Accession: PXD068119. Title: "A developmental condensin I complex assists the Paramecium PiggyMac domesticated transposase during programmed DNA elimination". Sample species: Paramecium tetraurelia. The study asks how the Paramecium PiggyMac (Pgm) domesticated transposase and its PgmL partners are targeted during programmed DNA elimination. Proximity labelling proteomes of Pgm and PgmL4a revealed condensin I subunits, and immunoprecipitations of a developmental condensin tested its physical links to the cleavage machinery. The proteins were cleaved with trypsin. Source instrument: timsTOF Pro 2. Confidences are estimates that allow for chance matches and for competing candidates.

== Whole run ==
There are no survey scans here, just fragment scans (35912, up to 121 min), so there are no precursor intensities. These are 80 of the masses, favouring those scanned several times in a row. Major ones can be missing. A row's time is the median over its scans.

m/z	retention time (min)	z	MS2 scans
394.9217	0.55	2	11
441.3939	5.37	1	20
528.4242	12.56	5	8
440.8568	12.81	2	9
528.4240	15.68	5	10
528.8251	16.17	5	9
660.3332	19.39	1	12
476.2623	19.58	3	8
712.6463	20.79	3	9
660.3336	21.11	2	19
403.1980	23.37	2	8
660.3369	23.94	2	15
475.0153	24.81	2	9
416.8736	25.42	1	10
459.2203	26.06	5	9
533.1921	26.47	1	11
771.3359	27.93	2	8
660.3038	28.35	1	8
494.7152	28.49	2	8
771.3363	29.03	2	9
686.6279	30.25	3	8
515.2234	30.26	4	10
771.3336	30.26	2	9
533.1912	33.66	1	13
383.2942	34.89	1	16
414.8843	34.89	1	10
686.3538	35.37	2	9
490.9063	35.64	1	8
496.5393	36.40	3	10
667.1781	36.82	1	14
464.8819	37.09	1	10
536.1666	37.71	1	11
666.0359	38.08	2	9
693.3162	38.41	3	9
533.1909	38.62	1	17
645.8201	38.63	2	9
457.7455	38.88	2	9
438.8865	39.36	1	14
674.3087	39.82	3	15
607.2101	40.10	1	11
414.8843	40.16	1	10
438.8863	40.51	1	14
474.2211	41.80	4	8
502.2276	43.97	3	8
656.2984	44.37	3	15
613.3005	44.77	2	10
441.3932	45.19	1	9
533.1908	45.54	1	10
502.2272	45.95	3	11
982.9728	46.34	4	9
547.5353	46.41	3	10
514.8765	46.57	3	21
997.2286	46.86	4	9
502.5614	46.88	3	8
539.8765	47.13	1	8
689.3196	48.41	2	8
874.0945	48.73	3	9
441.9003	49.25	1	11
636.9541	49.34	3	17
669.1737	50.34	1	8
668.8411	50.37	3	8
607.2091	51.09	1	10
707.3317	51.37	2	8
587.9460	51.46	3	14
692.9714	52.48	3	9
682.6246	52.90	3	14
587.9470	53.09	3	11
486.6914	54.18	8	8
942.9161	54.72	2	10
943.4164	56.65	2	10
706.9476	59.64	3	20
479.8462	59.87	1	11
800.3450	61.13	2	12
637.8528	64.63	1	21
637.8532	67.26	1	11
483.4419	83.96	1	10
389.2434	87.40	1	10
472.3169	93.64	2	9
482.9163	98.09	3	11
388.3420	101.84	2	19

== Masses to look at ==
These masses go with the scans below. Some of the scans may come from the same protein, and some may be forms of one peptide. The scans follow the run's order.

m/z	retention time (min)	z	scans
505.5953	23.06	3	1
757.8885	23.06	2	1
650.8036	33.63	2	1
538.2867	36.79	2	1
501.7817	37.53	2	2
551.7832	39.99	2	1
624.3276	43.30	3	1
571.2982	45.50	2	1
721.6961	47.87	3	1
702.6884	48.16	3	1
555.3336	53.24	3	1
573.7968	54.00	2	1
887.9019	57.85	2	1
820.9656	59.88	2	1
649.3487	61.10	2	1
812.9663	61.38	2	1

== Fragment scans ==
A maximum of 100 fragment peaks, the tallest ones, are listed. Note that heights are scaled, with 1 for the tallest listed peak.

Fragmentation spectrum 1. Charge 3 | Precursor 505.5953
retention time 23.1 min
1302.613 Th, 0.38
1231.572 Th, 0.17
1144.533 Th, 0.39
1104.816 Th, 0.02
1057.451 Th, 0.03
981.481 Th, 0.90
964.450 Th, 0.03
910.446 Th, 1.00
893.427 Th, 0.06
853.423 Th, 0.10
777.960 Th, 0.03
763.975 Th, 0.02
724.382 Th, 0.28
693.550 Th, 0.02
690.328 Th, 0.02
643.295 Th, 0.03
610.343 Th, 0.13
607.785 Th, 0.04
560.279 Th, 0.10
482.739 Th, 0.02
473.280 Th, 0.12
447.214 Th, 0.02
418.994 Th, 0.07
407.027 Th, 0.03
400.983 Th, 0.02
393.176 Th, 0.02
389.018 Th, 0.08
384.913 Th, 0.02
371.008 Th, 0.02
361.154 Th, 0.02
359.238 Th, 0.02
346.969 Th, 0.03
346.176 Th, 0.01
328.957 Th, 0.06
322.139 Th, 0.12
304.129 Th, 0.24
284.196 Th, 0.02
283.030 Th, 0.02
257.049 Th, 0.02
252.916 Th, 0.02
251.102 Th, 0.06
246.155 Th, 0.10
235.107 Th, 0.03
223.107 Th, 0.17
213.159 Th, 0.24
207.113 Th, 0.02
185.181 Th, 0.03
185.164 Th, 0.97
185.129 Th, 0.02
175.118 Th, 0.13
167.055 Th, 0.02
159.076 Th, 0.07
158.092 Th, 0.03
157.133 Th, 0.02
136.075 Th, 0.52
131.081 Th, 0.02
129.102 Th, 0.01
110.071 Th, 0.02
Peak labels:
  175.118 y1 +R
  246.155 y2 +A
  359.238 y3 +L
  473.280 y4 +N
  610.343 y5 +H
  724.382 y6 +N
  853.423 y7 +E
  910.446 y8 +G
  981.481 y9 +A
  1231.572 y11 +SY
  1302.613 y12 +A
  213.159 b2 +VI
  284.196 b3 +A
  158.092 y1-NH3
  447.214 y8-NH3²⁺
  964.450 y9-NH3
  643.295 y12-NH3²⁺
  185.164 a2
  131.081 int(AS-CO)
  157.133 int(IA-CO)
  159.076 int(AS)
  185.129 int(IA)
  207.113 int(YA-CO)
  223.107 int(SY-CO)
  235.107 int(YA)
  251.102 int(SY)
  304.129 int(ASY-H2O)
  322.139 int(ASY)
  393.176 int(ASYA)
  110.071 imm H
  136.075 imm Y
Best candidate: VIASYAGENHNLAR (prob. 99%)
Source protein: a variant or close relative of Succinyl-CoA:3-ketoacid-coenzyme A transferase (GSPATT00034787001, A0C3E1)

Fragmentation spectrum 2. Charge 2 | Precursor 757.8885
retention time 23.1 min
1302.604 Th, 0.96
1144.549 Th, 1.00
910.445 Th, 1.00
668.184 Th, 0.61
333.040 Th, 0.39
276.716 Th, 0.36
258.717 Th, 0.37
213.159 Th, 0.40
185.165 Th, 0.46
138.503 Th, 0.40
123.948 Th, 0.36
The same neutral mass as scan 1, at another charge and at about the same time. Shared peaks include scan 1's b2, y8 and y12.
Peak labels:
  910.445 y8
  1144.549 y10 +YA
  1302.604 y12 +AS
  213.159 b2 +VI
  185.165 a2
Best candidate: VIASYAGENHNLAR (prob. 60%); other (prob. 40%)
Source protein: a variant or close relative of Succinyl-CoA:3-ketoacid-coenzyme A transferase (GSPATT00034787001, A0C3E1), if the peptide is right

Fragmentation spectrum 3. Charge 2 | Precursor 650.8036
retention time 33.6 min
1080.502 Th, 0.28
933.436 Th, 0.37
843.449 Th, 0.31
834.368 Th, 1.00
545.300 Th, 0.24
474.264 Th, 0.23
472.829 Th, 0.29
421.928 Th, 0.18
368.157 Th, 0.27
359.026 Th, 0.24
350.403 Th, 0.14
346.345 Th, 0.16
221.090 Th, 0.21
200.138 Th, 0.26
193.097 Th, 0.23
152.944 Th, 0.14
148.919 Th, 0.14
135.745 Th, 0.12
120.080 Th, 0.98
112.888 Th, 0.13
Peak labels:
  474.264 y5
  545.300 y6 +A
  834.368 y8 +C[+57.0215]E
  933.436 y9 +V
  1080.502 y10 +F
  221.090 b2 +GY
  368.157 b3 +F
  193.097 a2
  120.080 imm F
Best candidate: GYFVC[+57.0215]EAGAAQK (prob. 90%)
Source protein: DNA polymerase (GSPATT00008489001, A0CMJ3)

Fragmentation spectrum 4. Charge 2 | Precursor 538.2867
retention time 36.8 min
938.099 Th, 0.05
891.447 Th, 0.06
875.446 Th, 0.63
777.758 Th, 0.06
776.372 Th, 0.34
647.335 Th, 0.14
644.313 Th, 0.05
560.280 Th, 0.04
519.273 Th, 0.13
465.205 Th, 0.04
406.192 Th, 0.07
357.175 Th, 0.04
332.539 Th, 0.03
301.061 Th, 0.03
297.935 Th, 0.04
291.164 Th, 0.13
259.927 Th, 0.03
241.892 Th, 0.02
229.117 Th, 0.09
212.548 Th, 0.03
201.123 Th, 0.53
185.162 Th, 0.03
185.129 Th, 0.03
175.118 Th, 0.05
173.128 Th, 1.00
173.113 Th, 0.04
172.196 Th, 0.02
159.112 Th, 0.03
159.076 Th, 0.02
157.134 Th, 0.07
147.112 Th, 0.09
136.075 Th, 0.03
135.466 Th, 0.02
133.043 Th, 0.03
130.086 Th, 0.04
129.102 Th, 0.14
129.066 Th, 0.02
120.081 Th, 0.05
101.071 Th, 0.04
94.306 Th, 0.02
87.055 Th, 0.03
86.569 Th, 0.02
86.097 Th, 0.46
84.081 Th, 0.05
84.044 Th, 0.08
Peak labels:
  147.112 y1 +K
  291.164 y3 +GS
  406.192 y4 +D
  519.273 y5 +L
  647.335 y6 +Q
  776.372 y7 +E
  875.446 y8 +V
  201.123 b2 +SI
  129.102 y1-H2O
  130.086 y1-NH3
  173.128 a2
  229.117 int(VE)
  357.175 int(VEQ)
  84.044 imm E-H2O
  84.081 imm K-NH3
  86.097 imm L/I
  101.071 imm Q
Best candidate: SIVEQLDGSK (prob. 99%)
Source protein: phosphopyruvate hydratase (IBLD0042, Q3SEB6)

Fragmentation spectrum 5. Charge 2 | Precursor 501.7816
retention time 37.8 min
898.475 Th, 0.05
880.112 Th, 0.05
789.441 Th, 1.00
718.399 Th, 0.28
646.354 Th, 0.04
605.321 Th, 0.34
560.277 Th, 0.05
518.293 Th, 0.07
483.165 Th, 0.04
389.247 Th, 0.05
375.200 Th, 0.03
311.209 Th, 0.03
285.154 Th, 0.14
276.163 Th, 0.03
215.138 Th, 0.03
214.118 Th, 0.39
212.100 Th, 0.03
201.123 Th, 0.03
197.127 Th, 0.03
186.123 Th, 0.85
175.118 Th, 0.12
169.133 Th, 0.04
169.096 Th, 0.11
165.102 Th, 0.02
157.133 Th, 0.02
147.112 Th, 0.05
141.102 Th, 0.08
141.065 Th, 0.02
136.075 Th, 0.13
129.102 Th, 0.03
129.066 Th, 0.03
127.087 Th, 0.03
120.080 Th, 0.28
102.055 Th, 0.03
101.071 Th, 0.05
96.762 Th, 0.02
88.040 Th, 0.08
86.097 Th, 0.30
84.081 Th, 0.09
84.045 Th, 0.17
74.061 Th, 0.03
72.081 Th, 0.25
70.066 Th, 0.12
Peak labels:
  175.118 y1 +R
  276.163 y2 +T
  389.247 y3 +L
  518.293 y4 +E
  605.321 y5 +S
  718.399 y6 +I
  789.441 y7 +A
  214.118 b2 +NV
  285.154 b3 +A
  186.123 a2
  197.127 int(LT-H2O)
  201.123 int(IS)
  215.138 int(LT)
  72.081 imm V
  74.061 imm T
  84.045 imm E-H2O
  86.097 imm L/I
  102.055 imm E
Best candidate: NVAISELTR (prob. 99%)
Source protein: DNA polymerase (GSPATT00008489001, A0CMJ3)

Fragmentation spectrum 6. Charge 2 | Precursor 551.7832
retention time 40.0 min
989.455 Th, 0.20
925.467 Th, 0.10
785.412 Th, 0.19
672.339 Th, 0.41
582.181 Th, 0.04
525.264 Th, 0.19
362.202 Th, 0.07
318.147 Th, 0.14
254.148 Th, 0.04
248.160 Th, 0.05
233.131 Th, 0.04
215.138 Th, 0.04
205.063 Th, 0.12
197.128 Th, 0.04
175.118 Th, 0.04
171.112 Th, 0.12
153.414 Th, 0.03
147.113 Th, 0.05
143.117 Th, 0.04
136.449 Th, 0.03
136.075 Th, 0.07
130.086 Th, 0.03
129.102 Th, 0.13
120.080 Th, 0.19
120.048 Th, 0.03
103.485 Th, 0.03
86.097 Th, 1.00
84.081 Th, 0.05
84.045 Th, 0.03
Peak labels:
  147.113 y1 +K
  248.160 y2 +T
  362.202 y3 +N
  525.264 y4 +Y
  672.339 y5 +F
  785.412 y6 +I
  171.112 b2 +IG
  318.147 b3 +M[+15.9949]
  129.102 y1-H2O
  130.086 y1-NH3
  254.148 b3-CH4SO
  143.117 a2
  205.063 int(GM[+15.9949])
  84.081 imm K-NH3
  86.097 imm L/I
  120.080 imm F
  136.075 imm Y
Best candidate: IGM[+15.9949]IFYNTK (prob. 99%)
Source protein: Chromosome undetermined scaffold_25, whole genome shotgun sequence (ku70-2, Q4LBE8)

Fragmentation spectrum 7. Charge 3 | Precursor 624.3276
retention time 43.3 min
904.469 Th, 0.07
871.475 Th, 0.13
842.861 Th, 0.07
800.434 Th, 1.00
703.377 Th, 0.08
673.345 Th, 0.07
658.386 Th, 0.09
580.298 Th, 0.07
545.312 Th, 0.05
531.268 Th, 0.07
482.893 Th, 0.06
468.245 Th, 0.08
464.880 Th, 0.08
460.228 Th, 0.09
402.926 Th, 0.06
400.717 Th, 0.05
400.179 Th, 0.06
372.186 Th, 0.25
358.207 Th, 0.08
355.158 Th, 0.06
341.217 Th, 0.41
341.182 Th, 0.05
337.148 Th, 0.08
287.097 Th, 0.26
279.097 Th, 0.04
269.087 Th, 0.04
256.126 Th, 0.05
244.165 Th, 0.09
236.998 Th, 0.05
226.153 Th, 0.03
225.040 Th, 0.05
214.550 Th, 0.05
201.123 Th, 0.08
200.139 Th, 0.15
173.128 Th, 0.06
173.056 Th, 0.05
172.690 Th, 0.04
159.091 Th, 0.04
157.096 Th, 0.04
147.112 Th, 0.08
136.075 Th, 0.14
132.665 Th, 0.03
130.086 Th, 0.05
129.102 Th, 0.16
Peak labels:
  147.112 y1 +K
  244.165 y2 +P
  341.217 y3 +P
  703.377 y6 +PHQ
  800.434 y7 +P
  400.717 y7²⁺
  871.475 y8 +A
  173.056 b2 +GD
  287.097 b3 +N
  400.179 b4 +I
  129.102 y1-H2O
  130.086 y1-NH3
  226.153 y2-H2O
  269.087 b3-H2O
  372.186 a4
  173.128 int(IS-CO)
  201.123 int(IS)
  460.228 int(PPHQ)
Best candidate: GDNIISLSAEAPPHQPPK (prob. 99%)
Source protein: Sm protein B (GSPATT00037295001, A0CCJ3)

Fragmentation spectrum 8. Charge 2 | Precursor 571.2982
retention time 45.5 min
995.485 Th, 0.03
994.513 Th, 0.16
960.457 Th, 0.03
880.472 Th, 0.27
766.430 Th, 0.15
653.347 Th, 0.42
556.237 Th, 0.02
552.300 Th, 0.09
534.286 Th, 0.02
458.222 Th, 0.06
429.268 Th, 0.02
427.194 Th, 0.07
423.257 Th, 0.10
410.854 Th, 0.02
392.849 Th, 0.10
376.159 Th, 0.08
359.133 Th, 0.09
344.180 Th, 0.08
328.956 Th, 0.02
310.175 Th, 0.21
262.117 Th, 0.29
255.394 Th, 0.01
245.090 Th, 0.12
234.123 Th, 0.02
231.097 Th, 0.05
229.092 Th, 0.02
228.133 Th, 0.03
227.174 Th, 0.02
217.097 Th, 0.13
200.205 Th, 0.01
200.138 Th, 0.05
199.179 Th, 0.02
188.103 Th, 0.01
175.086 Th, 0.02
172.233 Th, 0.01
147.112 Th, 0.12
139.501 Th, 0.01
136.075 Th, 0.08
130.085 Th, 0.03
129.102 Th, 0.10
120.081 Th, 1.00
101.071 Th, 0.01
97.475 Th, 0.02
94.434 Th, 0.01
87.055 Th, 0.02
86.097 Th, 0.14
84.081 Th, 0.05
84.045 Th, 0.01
Peak labels:
  147.112 y1 +K
  310.175 y2 +Y
  423.257 y3 +I
  552.300 y4 +E
  653.347 y5 +T
  766.430 y6 +I
  880.472 y7 +N
  994.513 y8 +N
  262.117 b2 +FN
  376.159 b3 +N
  995.485 b8
  129.102 y1-H2O
  130.085 y1-NH3
  534.286 y4-H2O
  245.090 b2-NH3
  359.133 b3-NH3
  234.123 a2
  200.138 int(NI-CO)
  228.133 int(NI)
  229.092 int(NN)
  231.097 int(TE)
  344.180 int(ITE)
  458.222 int(NITE)
  84.045 imm E-H2O
  84.081 imm K-NH3
  86.097 imm L/I
  87.055 imm N
  120.081 imm F
  136.075 imm Y
Best candidate: FNNITEIYK (prob. 99%)
Source protein: Chromosome undetermined scaffold_25, whole genome shotgun sequence (ku70-2, Q4LBE8)

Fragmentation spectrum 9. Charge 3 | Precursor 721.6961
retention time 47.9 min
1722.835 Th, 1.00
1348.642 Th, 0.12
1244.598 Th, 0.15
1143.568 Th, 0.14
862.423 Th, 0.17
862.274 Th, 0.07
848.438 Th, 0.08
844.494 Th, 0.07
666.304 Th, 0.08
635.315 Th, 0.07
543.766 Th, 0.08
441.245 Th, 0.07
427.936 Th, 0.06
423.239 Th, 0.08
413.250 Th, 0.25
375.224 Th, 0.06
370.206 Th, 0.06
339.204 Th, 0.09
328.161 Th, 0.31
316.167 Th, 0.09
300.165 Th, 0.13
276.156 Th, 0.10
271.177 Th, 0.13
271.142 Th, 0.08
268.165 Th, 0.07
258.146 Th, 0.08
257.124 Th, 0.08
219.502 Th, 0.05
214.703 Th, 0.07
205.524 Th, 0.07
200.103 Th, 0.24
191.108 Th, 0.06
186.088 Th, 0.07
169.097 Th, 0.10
Peak labels:
  276.156 y2 +EK
  375.224 y3 +V
  848.438 y8
  1143.568 y10 +H[+57.0215]T
  1722.835 y15
  200.103 b3 +AAG
  271.142 b4 +A
  328.161 b5 +G
  441.245 b6 +I
  258.146 y2-H2O
  423.239 b6-H2O
  300.165 a5
  413.250 a6
  169.097 int(PA)
  186.088 int(GAG)
  257.124 int(AGAG)
  268.165 int(GIP)
  316.167 int(PAF)
  339.204 int(AGIP)
Best candidate: AAGAGIPAFYTH[+57.0215]TGTDTVVEK (prob. 30%); AAGAGIPAFYTHTGTD[+57.0215]TVVEK (prob. 5%); other (prob. 65%)
Localization is not certain.
Source protein: Succinyl-CoA:3-ketoacid-coenzyme A transferase (GSPATT00034787001, A0C3E1), if the peptide is right

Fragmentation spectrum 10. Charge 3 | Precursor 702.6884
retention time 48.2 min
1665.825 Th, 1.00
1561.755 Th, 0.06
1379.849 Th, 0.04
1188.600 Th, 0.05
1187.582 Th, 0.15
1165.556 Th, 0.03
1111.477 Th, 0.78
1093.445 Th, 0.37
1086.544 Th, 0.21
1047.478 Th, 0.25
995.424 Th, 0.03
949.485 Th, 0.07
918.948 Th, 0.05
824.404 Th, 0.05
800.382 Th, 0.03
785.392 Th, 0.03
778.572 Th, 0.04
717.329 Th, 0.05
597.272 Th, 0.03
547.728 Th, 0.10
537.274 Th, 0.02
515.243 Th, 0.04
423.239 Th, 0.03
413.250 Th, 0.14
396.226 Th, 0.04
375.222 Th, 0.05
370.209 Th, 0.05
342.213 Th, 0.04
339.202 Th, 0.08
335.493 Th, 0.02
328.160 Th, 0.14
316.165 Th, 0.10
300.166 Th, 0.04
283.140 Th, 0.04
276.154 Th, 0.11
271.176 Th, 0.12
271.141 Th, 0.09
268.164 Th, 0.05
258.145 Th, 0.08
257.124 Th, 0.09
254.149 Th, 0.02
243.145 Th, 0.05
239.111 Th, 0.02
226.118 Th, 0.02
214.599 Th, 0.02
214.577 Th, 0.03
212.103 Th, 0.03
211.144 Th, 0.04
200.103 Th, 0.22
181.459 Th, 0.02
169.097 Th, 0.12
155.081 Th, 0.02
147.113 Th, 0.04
Peak labels:
  147.113 y1 +K
  276.154 y2 +E
  375.222 y3 +V
  949.485 y9
  1086.544 y10 +H
  1187.582 y11 +T
  1665.825 y15
  200.103 b3 +AAG
  271.141 b4 +A
  328.160 b5 +G
  258.145 y2-H2O
  824.404 y15-H2O²⁺
  423.239 b6-H2O
  243.145 a4
  300.166 a5
  169.097 int(PA)
  211.144 int(IP)
  239.111 int(TH)
  257.124 int(AGAG)
  268.164 int(GIP)
  316.165 int(PAF)
  339.202 int(AGIP)
Best candidate: AAGAGIPAFYTHTGTDTVVEK (prob. 99%)
Source protein: Succinyl-CoA:3-ketoacid-coenzyme A transferase (GSPATT00034787001, A0C3E1)

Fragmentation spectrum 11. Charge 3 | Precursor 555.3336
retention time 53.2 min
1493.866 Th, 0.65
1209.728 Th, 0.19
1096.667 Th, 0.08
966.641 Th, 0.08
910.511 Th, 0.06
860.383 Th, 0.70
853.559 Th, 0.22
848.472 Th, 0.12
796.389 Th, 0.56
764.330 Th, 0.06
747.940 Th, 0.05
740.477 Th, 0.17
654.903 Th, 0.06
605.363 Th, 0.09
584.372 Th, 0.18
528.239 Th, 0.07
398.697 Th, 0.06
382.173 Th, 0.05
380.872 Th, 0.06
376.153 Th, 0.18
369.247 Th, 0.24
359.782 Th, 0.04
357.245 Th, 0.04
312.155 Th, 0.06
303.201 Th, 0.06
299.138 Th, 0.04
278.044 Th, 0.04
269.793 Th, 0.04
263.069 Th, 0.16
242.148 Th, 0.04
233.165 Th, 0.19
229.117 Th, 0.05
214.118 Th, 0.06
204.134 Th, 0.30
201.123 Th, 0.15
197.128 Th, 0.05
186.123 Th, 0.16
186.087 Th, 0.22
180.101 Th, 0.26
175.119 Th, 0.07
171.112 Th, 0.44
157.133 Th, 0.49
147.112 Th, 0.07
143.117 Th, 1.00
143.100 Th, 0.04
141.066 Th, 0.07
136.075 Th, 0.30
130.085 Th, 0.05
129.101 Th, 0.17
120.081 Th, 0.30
Peak labels:
  147.112 y1 +K
  204.134 y2 +G
  303.201 y3 +V
  584.372 y6 +PAL
  740.477 y7 +R
  853.559 y8 +I
  966.641 y9 +I
  1209.728 y11 +NE
  605.363 y11²⁺
  654.903 y12²⁺ +V
  1493.866 y14 +AN
  171.112 b2 +AV
  242.148 b3 +A
  129.101 y1-H2O
  130.085 y1-NH3
  186.123 y2-H2O
  143.117 a2
  186.087 int(AN)
  214.118 int(NV)
Best candidate: AVANVNEIIRPALVGK (prob. 99%)
Source protein: a variant or close relative of phosphopyruvate hydratase (IBLD0042, Q3SEB6)

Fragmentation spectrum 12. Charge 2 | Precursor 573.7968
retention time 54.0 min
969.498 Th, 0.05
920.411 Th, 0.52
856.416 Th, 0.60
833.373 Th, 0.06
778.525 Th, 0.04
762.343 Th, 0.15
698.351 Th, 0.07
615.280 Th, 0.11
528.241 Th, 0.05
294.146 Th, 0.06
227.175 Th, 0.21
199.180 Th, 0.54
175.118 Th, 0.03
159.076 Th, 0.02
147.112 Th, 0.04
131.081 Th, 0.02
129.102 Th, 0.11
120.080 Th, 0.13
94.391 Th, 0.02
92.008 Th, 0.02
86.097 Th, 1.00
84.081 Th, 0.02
Peak labels:
  147.112 y1 +K
  294.146 y2 +M[+15.9949]
  528.241 y4 +SF
  615.280 y5 +S
  762.343 y6 +F
  833.373 y7 +A
  920.411 y8 +S
  227.175 b2 +IL
  129.102 y1-H2O
  856.416 y8-CH4SO
  969.498 y9-CH4SO
  199.180 a2
  131.081 int(SA-CO)
  159.076 int(SA)
  84.081 imm K-NH3
  86.097 imm L/I
  120.080 imm F
Best candidate: ILSAFSSFM[+15.9949]K (prob. 99%)
Source protein: Chromosome undetermined scaffold_25, whole genome shotgun sequence (ku70-2, Q4LBE8)

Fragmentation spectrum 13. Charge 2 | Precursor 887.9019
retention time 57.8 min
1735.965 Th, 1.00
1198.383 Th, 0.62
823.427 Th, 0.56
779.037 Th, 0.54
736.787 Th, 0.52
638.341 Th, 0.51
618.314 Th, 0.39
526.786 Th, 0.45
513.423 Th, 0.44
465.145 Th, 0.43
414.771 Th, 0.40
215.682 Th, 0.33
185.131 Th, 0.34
Peak labels:
  638.341 y6
  823.427 y8 +GQ
  185.131 b2 +AL
Best candidate: ALFDM[+15.9949]DQDGQGTVFSK (prob. 60%); other (prob. 40%)
Source protein: Chromosome undetermined scaffold_25, whole genome shotgun sequence (ku70-2, Q4LBE8), if the peptide is right

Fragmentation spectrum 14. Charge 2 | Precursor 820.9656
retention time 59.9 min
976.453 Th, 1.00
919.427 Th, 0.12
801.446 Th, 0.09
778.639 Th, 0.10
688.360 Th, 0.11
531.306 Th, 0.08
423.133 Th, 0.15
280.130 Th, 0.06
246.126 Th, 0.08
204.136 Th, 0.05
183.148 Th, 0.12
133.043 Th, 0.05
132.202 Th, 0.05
Peak labels:
  204.136 y2 +GK
  688.360 y6
  801.446 y7 +I
  183.148 a2
Best candidate: IPLTSNTIIDQQLGK (prob. 60%); other (prob. 40%)
Source protein: 60S ribosomal protein L7 (GSPATT00024334001, A0E8I8), if the peptide is right

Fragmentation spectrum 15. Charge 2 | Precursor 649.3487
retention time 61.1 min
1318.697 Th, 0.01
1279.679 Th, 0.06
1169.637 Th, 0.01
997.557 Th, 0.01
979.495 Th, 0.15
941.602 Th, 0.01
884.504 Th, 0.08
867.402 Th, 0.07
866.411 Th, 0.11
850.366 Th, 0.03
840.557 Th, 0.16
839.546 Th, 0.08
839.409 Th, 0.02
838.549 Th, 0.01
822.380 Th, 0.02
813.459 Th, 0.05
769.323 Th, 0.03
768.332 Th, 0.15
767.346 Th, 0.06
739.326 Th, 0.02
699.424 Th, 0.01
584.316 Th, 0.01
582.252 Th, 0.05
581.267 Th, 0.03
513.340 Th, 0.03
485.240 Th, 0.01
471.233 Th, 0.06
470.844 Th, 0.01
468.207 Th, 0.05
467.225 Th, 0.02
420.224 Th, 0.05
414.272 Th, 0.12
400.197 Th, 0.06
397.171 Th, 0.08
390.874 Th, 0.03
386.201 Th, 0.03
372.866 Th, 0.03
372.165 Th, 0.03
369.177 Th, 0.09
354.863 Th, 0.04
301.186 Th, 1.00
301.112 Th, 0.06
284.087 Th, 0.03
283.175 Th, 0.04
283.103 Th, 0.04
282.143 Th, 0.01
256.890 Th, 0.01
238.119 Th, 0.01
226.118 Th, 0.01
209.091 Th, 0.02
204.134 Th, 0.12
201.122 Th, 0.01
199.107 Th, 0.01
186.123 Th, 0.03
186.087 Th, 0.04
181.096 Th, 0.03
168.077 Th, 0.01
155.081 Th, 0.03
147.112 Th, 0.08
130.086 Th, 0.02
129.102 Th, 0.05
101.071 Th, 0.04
Peak labels:
  147.112 y1 +K
  204.134 y2 +G
  301.186 y3 +P
  414.272 y4 +I
  513.340 y5 +V
  699.424 y6 +W
  813.459 y7 +N
  884.504 y8 +A
  1169.637 y11 +GDI
  186.087 b2 +QG
  301.112 b3 +D
  485.240 b5 +IA
  129.102 y1-H2O
  130.086 y1-NH3
  186.123 y2-H2O
  283.175 y3-H2O
  168.077 b2-H2O
  283.103 b3-H2O
  284.087 b3-NH3
  397.171 b4-NH3
  467.225 b5-H2O
  468.207 b5-NH3
  581.267 b6-H2O
  582.252 b6-NH3
  767.346 b7-H2O
  768.332 b7-NH3
  866.411 b8-H2O
  867.402 b8-NH3
  979.495 b9-H2O
  101.071 a1
  155.081 int(PG)
  372.165 int(ANW)
  400.197 int(NWV)
  471.233 int(ANWV)
Best candidate: QGDIANWVIPGK (prob. 99%)
Source protein: Succinyl-CoA:3-ketoacid-coenzyme A transferase (GSPATT00034787001, A0C3E1)

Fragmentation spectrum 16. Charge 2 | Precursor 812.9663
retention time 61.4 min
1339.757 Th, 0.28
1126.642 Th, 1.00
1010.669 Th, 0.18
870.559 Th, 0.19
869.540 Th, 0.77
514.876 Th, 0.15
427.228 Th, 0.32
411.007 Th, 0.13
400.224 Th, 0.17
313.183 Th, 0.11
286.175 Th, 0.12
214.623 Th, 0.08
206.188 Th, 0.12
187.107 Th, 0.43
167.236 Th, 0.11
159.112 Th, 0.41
Peak labels:
  869.540 y8
  1126.642 y10 +EQ
  1339.757 y12 +NV
  187.107 b2 +SV
  286.175 b3 +V
  159.112 a2
Best candidate: SVVNVEQPILSAQLK (prob. 90%)
Source protein: DNA polymerase (GSPATT00008489001, A0CMJ3)

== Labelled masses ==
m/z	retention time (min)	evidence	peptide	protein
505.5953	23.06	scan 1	VIASYAGENHNLAR	a variant or close relative of Succinyl-CoA:3-ketoacid-coenzyme A transferase (A0C3E1)
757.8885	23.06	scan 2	VIASYAGENHNLAR (uncertain)	a variant or close relative of Succinyl-CoA:3-ketoacid-coenzyme A transferase (A0C3E1), if the peptide is right
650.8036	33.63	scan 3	GYFVC[+57.0215]EAGAAQK	DNA polymerase (A0CMJ3)
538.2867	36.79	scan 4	SIVEQLDGSK	phosphopyruvate hydratase (Q3SEB6)
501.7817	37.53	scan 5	NVAISELTR	DNA polymerase (A0CMJ3)
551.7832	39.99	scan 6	IGM[+15.9949]IFYNTK	ku70-2
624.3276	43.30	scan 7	GDNIISLSAEAPPHQPPK	Sm protein B (A0CCJ3)
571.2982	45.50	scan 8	FNNITEIYK	ku70-2
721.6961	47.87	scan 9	AAGAGIPAFYTH[+57.0215]TGTDTVVEK (only a guess)	Succinyl-CoA:3-ketoacid-coenzyme A transferase (A0C3E1), if the peptide is right
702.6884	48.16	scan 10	AAGAGIPAFYTHTGTDTVVEK	Succinyl-CoA:3-ketoacid-coenzyme A transferase (A0C3E1)
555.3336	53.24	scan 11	AVANVNEIIRPALVGK	a variant or close relative of phosphopyruvate hydratase (Q3SEB6)
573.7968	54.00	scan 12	ILSAFSSFM[+15.9949]K	ku70-2
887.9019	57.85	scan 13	ALFDM[+15.9949]DQDGQGTVFSK (uncertain)	ku70-2, if the peptide is right
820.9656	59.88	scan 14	IPLTSNTIIDQQLGK (uncertain)	60S ribosomal protein L7 (A0E8I8), if the peptide is right
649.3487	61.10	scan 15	QGDIANWVIPGK	Succinyl-CoA:3-ketoacid-coenzyme A transferase (A0C3E1)
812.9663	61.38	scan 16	SVVNVEQPILSAQLK	DNA polymerase (A0CMJ3)

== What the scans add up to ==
- Scans 1, 10 and 15: 3 peptides of Succinyl-CoA:3-ketoacid-coenzyme A transferase (GSPATT00034787001, A0C3E1) or of its close relatives. Scans 2 and 9 may belong here too.
- Scans 3, 5 and 16: 3 peptides of DNA polymerase (GSPATT00008489001, A0CMJ3). These scans cover residues 241-255, 276-287 and 371-379 of its 616 residues.
- Scans 4 and 11: 2 peptides of phosphopyruvate hydratase (IBLD0042, Q3SEB6) or of its close relatives.
- Scans 6, 8 and 12: 3 peptides of Chromosome undetermined scaffold_25, whole genome shotgun sequence (ku70-2, Q4LBE8). These scans cover residues 66-75, 86-94 and 102-110 of its 603 residues. Scan 13 may belong here too.